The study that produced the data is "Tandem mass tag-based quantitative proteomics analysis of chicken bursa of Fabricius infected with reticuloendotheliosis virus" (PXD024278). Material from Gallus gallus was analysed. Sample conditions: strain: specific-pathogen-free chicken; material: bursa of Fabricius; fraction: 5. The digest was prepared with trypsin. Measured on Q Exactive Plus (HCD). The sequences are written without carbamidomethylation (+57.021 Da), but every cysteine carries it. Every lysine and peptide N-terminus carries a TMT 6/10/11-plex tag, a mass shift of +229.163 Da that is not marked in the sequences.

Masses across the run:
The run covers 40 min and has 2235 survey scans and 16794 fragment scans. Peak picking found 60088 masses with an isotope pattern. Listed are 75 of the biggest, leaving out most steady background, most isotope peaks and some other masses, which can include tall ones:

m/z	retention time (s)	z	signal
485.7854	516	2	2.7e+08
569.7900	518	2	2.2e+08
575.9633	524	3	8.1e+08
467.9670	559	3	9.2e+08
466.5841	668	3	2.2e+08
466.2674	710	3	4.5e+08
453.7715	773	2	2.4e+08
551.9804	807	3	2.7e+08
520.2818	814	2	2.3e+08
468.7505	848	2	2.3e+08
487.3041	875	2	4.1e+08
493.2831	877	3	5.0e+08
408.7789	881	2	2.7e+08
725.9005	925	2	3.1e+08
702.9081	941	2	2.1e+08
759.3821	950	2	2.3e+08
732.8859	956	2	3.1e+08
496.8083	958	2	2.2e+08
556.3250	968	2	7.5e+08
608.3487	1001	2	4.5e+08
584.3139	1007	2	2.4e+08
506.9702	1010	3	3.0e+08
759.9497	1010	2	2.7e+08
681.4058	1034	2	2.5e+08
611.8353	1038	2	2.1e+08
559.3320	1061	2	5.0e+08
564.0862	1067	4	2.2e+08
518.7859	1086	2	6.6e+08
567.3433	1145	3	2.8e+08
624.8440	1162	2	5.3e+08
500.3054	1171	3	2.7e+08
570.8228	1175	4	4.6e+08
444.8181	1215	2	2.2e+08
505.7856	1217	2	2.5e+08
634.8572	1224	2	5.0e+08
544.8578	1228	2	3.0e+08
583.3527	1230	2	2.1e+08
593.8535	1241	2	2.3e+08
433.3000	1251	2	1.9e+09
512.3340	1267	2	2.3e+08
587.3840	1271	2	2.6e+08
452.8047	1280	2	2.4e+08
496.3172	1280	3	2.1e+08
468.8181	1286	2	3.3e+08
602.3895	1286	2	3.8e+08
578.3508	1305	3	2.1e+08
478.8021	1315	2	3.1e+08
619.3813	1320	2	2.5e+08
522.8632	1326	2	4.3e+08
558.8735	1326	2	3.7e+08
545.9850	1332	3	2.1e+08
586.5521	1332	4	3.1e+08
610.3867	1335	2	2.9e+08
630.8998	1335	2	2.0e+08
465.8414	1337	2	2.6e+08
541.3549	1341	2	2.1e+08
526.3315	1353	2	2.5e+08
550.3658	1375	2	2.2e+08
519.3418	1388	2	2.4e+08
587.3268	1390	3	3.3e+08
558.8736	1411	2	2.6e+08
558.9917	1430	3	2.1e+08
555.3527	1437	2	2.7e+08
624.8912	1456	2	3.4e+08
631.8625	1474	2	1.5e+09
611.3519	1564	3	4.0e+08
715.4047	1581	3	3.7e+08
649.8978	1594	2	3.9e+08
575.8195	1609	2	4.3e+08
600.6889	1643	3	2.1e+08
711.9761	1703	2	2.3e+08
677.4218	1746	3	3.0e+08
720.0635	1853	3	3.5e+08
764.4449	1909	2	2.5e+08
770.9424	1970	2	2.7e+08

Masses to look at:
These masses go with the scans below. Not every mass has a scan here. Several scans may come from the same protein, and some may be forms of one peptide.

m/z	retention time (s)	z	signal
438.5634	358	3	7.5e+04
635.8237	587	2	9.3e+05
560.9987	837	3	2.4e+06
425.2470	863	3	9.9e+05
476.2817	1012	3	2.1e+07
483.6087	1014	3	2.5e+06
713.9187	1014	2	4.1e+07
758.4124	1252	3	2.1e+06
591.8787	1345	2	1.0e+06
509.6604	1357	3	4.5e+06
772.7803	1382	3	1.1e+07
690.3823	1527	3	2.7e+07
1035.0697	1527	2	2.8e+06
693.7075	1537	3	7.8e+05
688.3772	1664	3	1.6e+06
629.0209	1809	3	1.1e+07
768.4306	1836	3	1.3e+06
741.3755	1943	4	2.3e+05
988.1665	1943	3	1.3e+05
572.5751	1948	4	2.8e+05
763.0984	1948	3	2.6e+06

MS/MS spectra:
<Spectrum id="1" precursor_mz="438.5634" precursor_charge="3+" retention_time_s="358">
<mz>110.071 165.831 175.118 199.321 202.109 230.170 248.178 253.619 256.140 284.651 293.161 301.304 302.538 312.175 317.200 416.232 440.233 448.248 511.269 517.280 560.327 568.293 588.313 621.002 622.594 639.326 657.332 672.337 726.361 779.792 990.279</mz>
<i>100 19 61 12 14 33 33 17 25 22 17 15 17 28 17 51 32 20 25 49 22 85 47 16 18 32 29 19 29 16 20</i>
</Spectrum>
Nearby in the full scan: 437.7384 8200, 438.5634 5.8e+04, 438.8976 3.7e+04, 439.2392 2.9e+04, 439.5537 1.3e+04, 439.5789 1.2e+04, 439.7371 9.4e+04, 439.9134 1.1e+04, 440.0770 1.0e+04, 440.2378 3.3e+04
Shortlist: {"ADTASAGAQHR": 0.99}
Protein: AT-hook transcription factor (AKNA, A0A8V1AFZ7)
Annotation:
175.118  y1
312.175  y2
440.233  y3
511.269  y4
256.140  y4++
568.293  y5
284.651  y5++
639.326  y6
726.361  y7
416.232  b2
517.280  b3
588.313  b4
657.332  b5-H2O
110.071  imm. H
230.170  intact tag

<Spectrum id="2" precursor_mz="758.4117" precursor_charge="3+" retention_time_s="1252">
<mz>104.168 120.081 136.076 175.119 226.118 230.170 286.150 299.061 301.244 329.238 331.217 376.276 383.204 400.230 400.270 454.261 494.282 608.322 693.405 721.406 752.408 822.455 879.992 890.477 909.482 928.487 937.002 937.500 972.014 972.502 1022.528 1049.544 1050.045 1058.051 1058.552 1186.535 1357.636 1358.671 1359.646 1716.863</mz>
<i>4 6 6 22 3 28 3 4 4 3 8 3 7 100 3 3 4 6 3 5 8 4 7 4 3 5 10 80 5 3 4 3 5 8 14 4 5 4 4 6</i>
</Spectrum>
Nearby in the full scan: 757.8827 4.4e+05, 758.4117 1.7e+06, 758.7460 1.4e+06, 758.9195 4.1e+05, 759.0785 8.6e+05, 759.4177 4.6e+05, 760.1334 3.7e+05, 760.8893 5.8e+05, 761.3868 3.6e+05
Shortlist: {"TYGGITSYSELKDPQR": 0.99}
Protein: Endoglin (ENG, A0A8V1A786)
Annotation:
175.119  y1
400.230  y3
890.477  y14++
972.014  y15++
331.217  b1
494.282  b2
608.322  b4
721.406  b5
822.455  b6
909.482  b7
879.992  b12++
937.500  b13++
1050.045  b15++
286.150  y2-NH3
383.204  y3-NH3
928.487  b13-H2O++
752.408  p-H2O+++
226.118  int(PQ)
136.076  imm. Y
230.170  intact tag

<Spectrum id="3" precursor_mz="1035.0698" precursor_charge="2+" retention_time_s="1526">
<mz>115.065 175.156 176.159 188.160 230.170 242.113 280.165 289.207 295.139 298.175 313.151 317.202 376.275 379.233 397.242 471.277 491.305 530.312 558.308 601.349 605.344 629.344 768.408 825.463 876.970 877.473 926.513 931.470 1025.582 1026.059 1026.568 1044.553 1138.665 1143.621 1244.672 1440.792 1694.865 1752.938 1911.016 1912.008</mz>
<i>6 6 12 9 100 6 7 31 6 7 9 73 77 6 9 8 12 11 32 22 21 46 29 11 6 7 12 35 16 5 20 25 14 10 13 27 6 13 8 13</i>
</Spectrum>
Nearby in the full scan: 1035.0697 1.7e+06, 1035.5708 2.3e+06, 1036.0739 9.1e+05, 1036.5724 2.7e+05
Shortlist: {"SPGSAPVTVIYYNDK": 0.99}
Protein: Ig-like domain-containing protein (A0A8V0ZVP0)
Annotation:
376.275  y1
491.305  y2
605.344  y3
768.408  y4
931.470  y5
1044.553  y6
1143.621  y7
1244.672  y8
1440.792  y10
1752.938  y14
876.970  y14++
317.202  b1
471.277  b3
558.308  b4
629.344  b5
825.463  b7
926.513  b8
1025.582  b9
1138.665  b10
289.207  a1
530.312  a4
601.349  a5
1026.059  p-H2O++
242.113  int(PGS)
280.165  int(PVT-H2O)
298.175  int(PVT)
313.151  int(PGSA)
397.242  int(PVTV)
230.170  intact tag
877.473  y14++ 13C

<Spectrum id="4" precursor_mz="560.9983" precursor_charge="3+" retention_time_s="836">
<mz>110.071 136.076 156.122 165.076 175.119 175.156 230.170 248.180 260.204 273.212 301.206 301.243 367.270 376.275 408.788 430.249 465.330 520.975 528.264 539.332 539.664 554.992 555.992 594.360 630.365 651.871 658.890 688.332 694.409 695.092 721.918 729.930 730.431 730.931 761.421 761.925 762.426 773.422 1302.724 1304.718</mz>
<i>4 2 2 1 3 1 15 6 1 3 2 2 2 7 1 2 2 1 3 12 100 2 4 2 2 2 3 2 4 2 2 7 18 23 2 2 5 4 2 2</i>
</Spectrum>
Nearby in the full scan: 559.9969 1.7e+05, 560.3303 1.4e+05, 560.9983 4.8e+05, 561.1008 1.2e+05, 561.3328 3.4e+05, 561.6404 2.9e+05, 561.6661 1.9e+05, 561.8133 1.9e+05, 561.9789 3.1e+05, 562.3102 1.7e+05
Shortlist: {"AEEEIM[Oxidation]KK": 0.90}
Protein: Insulin-like growth factor 2 mRNA-binding protein 3 (IGF2BP3, Q5ZLP8)
Annotation:
376.275  y1
367.270  y2++
301.206  b1
430.249  b2
688.332  b4
273.212  a1
539.664  p-CH4SO+++
554.992  p-H2O+++
230.170  intact tag

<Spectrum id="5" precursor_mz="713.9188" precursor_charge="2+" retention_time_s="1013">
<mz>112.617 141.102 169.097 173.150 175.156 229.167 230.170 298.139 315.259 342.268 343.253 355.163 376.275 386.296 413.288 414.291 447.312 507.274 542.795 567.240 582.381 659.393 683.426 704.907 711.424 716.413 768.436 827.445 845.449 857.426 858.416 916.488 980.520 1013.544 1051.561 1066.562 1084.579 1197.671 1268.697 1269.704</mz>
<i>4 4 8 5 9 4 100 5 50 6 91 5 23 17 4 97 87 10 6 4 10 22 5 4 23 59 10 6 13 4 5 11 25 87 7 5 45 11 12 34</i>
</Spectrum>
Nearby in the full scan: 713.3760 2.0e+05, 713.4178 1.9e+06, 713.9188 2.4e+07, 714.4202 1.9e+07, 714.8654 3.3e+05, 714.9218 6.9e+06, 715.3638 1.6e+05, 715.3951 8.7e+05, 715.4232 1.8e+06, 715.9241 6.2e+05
Shortlist: {"IAPAEGPDAK": 0.99}
Protein: Insulin-like growth factor 2 mRNA-binding protein 3 (IGF2BP3, Q5ZLP8)
Annotation:
376.275  y1
447.312  y2
659.393  y4
716.413  y5
845.449  y6
916.488  y7
1013.544  y8
507.274  y8++
1084.579  y9
542.795  y9++
343.253  b1
414.291  b2
582.381  b4
711.424  b5
768.436  b6
980.520  b8
1051.561  b9
827.445  y6-H2O
1066.562  y9-H2O
315.259  a1
386.296  a2
683.426  a5
704.907  p-H2O++
141.102  int(AP-CO)
169.097  int(AP)
298.139  int(PAE)
355.163  int(PAEG)
567.240  int(PAEGPD)
230.170  intact tag

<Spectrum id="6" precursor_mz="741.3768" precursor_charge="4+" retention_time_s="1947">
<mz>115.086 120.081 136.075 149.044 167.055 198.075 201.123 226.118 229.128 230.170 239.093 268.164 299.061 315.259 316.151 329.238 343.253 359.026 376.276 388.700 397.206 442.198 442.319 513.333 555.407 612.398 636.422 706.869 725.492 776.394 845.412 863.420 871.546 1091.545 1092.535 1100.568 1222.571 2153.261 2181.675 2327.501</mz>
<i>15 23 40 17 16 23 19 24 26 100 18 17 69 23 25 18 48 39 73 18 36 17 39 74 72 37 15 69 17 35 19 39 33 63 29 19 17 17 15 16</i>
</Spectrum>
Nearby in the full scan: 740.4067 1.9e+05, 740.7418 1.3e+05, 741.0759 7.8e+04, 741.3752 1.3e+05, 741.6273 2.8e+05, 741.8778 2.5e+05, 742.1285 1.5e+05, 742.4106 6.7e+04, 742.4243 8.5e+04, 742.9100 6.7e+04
Shortlist: {"ICSWSLDMLSQPQDSMELVHK": 0.99}
Protein: Cytoplasmic dynein 1 intermediate chain 2 (DYNC1I2, A0A8V0ZRT5)
Annotation:
376.276  y1
513.333  y2
612.398  y3
725.492  y4
706.869  y10++
343.253  b1
776.394  b4
863.420  b5
1091.545  b7
1222.571  b8
845.412  b5-H2O
315.259  a1
316.151  int(SLD)
230.170  intact tag

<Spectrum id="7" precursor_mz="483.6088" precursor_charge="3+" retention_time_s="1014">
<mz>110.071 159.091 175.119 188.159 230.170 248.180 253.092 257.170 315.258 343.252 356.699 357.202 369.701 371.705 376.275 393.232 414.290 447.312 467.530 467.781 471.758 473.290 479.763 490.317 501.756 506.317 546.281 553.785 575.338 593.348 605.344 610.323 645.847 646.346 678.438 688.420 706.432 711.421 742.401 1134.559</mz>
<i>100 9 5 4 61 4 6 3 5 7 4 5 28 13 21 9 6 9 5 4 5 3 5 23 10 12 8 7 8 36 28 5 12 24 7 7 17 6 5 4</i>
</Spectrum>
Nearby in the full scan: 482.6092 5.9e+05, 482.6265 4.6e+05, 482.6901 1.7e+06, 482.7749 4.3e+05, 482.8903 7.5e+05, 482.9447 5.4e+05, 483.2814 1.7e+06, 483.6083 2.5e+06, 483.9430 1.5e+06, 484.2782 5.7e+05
Relative to scan 5, this peptide measures about 21.98 Da heavier. The peaks in common include scan 5's b1, b2, b5, y1 and y2. Moved by the same mass, divided by the ion's charge: that scan's y9++ to 553.785.
Shortlist: {"IAPAEGPDAK plus a sodium ion in place of a proton (+21.982 Da), site not determined": 0.90}
Protein: Insulin-like growth factor 2 mRNA-binding protein 3 (IGF2BP3, Q5ZLP8)
Annotation:
376.275  y1
447.312  y2
369.701  y5++
553.785  y9++
343.252  b1
414.290  b2
711.421  b5
315.258  a1
230.170  intact tag

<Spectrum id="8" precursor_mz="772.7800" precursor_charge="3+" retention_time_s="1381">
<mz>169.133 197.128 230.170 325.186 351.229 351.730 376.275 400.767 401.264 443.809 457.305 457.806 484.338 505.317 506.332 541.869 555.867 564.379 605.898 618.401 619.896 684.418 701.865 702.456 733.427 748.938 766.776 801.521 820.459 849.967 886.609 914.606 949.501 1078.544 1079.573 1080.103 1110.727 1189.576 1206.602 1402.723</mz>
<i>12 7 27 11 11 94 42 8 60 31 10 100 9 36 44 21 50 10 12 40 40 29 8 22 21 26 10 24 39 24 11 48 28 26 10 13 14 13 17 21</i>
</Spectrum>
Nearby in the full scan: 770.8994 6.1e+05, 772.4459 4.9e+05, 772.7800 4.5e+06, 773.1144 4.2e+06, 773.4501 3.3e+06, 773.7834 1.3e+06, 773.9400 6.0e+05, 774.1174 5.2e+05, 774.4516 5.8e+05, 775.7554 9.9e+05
Shortlist: {"KDVLPVQEESDLEK": 0.99}
Protein: Cytoplasmic dynein 1 intermediate chain 2 (DYNC1I2, A0A8V0ZRT5)
Annotation:
376.275  y1
505.317  y2
618.401  y3
733.427  y4
820.459  y5
949.501  y6
1078.544  y7
1206.602  y8
1402.723  y10
701.865  y10++
702.456  b2
351.730  b2++
801.521  b3
401.264  b3++
914.606  b4
457.806  b4++
506.332  b5++
1110.727  b6
555.867  b6++
619.896  b7++
684.418  b8++
748.938  b9++
849.967  b11++
1189.576  y8-NH3
886.609  a4
766.776  p-H2O+++
169.133  int(PV-CO)
197.128  int(PV)
325.186  int(PVQ)
230.170  intact tag

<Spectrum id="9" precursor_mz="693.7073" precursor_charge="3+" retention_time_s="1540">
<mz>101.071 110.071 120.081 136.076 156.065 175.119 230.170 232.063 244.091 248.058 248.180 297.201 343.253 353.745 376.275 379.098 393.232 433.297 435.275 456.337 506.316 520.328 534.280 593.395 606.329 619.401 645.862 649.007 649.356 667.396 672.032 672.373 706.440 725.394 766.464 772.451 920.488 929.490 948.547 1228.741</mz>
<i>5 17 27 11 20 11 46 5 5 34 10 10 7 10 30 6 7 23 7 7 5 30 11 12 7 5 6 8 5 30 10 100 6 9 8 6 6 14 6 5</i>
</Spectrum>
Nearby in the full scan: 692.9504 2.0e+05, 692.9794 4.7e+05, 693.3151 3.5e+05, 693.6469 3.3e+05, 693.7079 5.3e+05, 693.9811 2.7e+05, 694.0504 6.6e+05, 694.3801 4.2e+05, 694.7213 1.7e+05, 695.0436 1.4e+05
Shortlist: {"YLLSLEGERPALM[Oxidation]GER": 0.90}
Protein: Protein PAT1 homolog 1 (PATL1, A0A8V0ZKB8)
Annotation:
175.119  y1
393.232  b1
506.316  b2
619.401  b3
706.440  b4
948.547  b6
645.862  b9++
725.394  y7-CH4SO
672.373  p-CH4SO+++
136.076  imm. Y
230.170  intact tag

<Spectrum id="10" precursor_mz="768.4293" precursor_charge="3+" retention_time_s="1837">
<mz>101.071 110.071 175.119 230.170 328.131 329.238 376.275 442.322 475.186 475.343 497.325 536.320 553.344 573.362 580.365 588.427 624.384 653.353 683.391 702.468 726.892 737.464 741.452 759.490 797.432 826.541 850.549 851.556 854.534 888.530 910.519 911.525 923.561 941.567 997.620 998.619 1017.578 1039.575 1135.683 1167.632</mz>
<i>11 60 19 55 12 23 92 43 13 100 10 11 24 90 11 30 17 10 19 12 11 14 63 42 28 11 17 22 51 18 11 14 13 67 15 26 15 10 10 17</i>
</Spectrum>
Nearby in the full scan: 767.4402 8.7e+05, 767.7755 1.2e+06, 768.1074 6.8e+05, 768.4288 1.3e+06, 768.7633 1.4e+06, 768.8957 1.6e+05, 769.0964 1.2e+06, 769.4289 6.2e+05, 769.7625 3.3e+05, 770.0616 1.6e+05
Shortlist: {"VLMPALSPTM[Oxidation]EEGNIVK": 0.99}
Protein: Dihydrolipoamide acetyltransferase component of pyruvate dehydrogenase complex (RCJMB04_17g4, Q5F3G9)
Annotation:
376.275  y1
475.343  y2
588.427  y3
702.468  y4
759.490  y5
888.530  y6
1017.578  y7
329.238  b1
442.322  b2
573.362  b3
741.452  b5
854.534  b6
941.567  b7
923.561  b7-H2O
826.541  a6
475.186  int(PTM[Oxidation]E)
230.170  intact tag

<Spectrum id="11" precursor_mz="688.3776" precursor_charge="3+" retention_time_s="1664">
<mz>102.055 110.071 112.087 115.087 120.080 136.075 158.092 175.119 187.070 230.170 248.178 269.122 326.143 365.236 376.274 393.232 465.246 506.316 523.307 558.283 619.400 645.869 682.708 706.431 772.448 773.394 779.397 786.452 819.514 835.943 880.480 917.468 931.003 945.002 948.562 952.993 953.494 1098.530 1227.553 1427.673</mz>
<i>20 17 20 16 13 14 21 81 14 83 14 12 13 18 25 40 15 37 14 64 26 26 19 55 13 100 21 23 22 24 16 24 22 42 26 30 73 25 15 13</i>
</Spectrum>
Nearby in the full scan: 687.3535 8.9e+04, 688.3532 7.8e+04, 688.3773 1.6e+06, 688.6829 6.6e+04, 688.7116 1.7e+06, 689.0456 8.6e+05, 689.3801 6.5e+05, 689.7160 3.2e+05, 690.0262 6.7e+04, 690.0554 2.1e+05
Relative to scan 9, this peptide measures about 15.99 Da lighter. Shared peaks include scan 9's b1, b2, b3, b4, b6, b9++ and y1.
Shortlist: {"YLLSLEGERPALMGER": 0.99}
Protein: Protein PAT1 homolog 1 (PATL1, A0A8V0ZKB8)
Annotation:
175.119  y1
773.394  y7
465.246  y8++
558.283  y10++
779.397  y14++
835.943  y15++
393.232  b1
506.316  b2
619.400  b3
706.431  b4
819.514  b5
948.562  b6
645.869  b9++
786.452  b12++
880.480  b14++
945.002  b15++
158.092  y1-NH3
1098.530  y10-NH3
365.236  a1
187.070  int(EG)
102.055  imm. E
112.087  imm. R-NH3
136.075  imm. Y
230.170  intact tag

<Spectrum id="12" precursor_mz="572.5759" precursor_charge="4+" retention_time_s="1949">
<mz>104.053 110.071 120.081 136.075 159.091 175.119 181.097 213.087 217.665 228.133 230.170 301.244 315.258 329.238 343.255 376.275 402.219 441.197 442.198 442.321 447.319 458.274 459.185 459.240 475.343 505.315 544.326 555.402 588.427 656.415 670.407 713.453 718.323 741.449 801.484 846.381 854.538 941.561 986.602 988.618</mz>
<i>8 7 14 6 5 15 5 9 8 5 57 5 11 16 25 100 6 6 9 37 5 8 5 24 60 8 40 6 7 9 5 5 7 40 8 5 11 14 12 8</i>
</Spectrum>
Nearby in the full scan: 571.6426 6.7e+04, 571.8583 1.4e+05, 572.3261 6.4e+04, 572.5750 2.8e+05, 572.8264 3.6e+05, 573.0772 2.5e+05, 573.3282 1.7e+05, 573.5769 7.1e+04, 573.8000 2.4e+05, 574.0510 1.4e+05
Against scan 10, this peptide measures about 15.99 Da lighter. The peaks in common include that scan's b1, b2, b5, b6, b7, y1, y2 and y3.
Shortlist: {"VLMPALSPTMEEGNIVK": 0.99}
Protein: Dihydrolipoamide acetyltransferase component of pyruvate dehydrogenase complex (RCJMB04_17g4, Q5F3G9)
Annotation:
376.275  y1
475.343  y2
588.427  y3
329.238  b1
442.321  b2
741.449  b5
854.538  b6
941.561  b7
301.244  a1
713.453  a5
228.133  int(NI)
104.053  imm. M
230.170  intact tag

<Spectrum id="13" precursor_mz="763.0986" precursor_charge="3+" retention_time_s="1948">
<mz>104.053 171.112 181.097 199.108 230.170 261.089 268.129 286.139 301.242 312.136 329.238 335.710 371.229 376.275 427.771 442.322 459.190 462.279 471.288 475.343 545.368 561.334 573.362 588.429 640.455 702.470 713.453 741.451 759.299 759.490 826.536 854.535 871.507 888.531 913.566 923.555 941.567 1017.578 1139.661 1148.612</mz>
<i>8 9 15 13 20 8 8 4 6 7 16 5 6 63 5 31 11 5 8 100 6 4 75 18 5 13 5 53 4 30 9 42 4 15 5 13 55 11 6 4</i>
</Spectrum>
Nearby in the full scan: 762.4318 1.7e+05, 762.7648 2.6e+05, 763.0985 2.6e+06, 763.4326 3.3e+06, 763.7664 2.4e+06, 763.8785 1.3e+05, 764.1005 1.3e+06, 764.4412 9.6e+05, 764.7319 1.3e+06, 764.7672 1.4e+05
Same neutral mass as scan 12, at another charge and at about the same time. Recurring here: that scan's b1, b2, b5, b6, b7, y1, y2 and y3.
Shortlist: {"VLMPALSPTMEEGNIVK": 0.99}
Protein: Dihydrolipoamide acetyltransferase component of pyruvate dehydrogenase complex (RCJMB04_17g4, Q5F3G9)
Annotation:
376.275  y1
475.343  y2
588.429  y3
702.470  y4
759.490  y5
888.531  y6
1017.578  y7
1148.612  y8
329.238  b1
442.322  b2
573.362  b3
741.451  b5
854.535  b6
941.567  b7
1139.661  b9
871.507  y6-NH3
923.555  b7-H2O
301.242  a1
545.368  a3
713.453  a5
826.536  a6
913.566  a7
171.112  int(PT-CO)
181.097  int(PT-H2O)
199.108  int(PT)
261.089  int(ME)
268.129  int(SPT-H2O)
286.139  int(SPT)
459.190  int(PTME)
104.053  imm. M
230.170  intact tag

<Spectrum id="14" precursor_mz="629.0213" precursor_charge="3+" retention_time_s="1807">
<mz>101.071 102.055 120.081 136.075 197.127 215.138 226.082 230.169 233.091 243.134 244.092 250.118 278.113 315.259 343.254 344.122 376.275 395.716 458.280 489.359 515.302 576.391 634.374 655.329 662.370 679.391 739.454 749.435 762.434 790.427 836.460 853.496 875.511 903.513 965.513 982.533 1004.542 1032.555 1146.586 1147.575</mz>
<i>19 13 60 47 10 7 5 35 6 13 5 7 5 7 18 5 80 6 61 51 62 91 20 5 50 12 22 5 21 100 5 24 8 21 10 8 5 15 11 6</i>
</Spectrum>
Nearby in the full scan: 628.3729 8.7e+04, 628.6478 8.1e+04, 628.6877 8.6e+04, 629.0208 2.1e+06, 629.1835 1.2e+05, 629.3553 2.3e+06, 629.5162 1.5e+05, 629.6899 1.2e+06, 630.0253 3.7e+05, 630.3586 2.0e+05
Shortlist: {"LN[Deamidated]GFQLENYSLK": 0.99}
Protein: Insulin-like growth factor 2 mRNA-binding protein 3 (IGF2BP3, Q5ZLP8)
Annotation:
376.275  y1
489.359  y2
576.391  y3
739.454  y4
853.496  y5
982.533  y6
343.254  b1
458.280  b2
515.302  b3
662.370  b4
790.427  b5
903.513  b6
1032.555  b7
965.513  y6-NH3
315.259  a1
634.374  a4
762.434  a5
875.511  a6
215.138  int(LE-CO)
226.082  int(EN-H2O)
243.134  int(LE)
244.092  int(EN)
250.118  int(NY-CO)
278.113  int(NY)
101.071  imm. Q
102.055  imm. E
120.081  imm. F
136.075  imm. Y
230.169  intact tag

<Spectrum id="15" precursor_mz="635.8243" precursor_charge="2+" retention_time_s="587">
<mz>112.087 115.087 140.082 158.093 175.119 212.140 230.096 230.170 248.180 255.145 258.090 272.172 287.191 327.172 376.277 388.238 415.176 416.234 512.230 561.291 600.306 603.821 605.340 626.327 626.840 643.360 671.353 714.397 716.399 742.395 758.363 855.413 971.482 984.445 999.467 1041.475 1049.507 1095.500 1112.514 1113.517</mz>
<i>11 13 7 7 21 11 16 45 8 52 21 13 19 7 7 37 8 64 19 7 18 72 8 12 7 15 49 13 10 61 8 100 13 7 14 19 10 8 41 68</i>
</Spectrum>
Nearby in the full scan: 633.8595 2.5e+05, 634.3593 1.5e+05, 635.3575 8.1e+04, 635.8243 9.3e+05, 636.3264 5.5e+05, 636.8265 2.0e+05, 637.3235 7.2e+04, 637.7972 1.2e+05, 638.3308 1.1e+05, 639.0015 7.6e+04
Shortlist: {"GEPSAAPCPR": 0.99}
Protein: AT-hook transcription factor (AKNA, A0A8V1AFZ7)
Annotation:
175.119  y1
272.172  y2
758.363  y7
855.413  y8
984.445  y9
287.191  b1
416.234  b2
671.353  b5
742.395  b6
999.467  b8
158.093  y1-NH3
255.145  y2-NH3
415.176  y3-NH3
512.230  y4-NH3
388.238  a2
643.360  a5
714.397  a6
971.482  a8
230.096  int(PC-CO)
258.090  int(PC)
112.087  imm. R-NH3
230.170  intact tag

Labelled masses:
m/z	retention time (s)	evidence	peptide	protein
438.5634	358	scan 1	ADTASAGAQHR	AKNA
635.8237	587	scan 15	GEPSAAPCPR	AKNA
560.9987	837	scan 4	AEEEIM[Oxidation]KK	IGF2BP3
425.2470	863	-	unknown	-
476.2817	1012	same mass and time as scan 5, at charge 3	IAPAEGPDAK	IGF2BP3
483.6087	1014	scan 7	IAPAEGPDAK with a sodium ion in place of a proton (+21.982 Da); the site is not settled	IGF2BP3
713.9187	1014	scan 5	IAPAEGPDAK	IGF2BP3
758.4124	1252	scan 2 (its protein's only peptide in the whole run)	TYGGITSYSELKDPQR	ENG (rests on one peptide)
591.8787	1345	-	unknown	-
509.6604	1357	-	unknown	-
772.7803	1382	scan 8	KDVLPVQEESDLEK	DYNC1I2
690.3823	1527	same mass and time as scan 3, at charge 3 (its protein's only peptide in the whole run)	SPGSAPVTVIYYNDK	Ig-like domain-containing protein (A0A8V0ZVP0) (rests on one peptide)
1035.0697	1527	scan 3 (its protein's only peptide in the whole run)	SPGSAPVTVIYYNDK	Ig-like domain-containing protein (A0A8V0ZVP0) (rests on one peptide)
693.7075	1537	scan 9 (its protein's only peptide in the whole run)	YLLSLEGERPALM[Oxidation]GER	PATL1 (rests on one peptide)
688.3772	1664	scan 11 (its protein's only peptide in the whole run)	YLLSLEGERPALMGER	PATL1 (rests on one peptide)
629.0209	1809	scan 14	LN[Deamidated]GFQLENYSLK	IGF2BP3
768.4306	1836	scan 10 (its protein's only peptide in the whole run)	VLMPALSPTM[Oxidation]EEGNIVK	Dihydrolipoamide acetyltransferase component of pyruvate dehydrogenase complex (Q5F3G9) (rests on one peptide)
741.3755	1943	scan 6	ICSWSLDMLSQPQDSMELVHK	DYNC1I2
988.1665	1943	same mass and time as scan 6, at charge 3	ICSWSLDMLSQPQDSMELVHK	DYNC1I2
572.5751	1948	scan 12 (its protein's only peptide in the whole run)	VLMPALSPTMEEGNIVK	Dihydrolipoamide acetyltransferase component of pyruvate dehydrogenase complex (Q5F3G9) (rests on one peptide)
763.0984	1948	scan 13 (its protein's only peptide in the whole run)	VLMPALSPTMEEGNIVK	Dihydrolipoamide acetyltransferase component of pyruvate dehydrogenase complex (Q5F3G9) (rests on one peptide)

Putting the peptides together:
- Scans 1 and 15: 2 peptides of AT-hook transcription factor (AKNA, A0A8V1AFZ7). These scans cover residues 985-995 and 1001-1010 of its 1175 residues.
- Scans 4, 5, 7 and 14: 3 peptides of Insulin-like growth factor 2 mRNA-binding protein 3 (IGF2BP3, Q5ZLP8). These scans cover residues 139-150, 340-347 and 445-454 of its 584 residues.
- Scans 6 and 8: 2 peptides of Cytoplasmic dynein 1 intermediate chain 2 (DYNC1I2, A0A8V0ZRT5). These scans cover residues 41-54 and 416-436 of its 647 residues.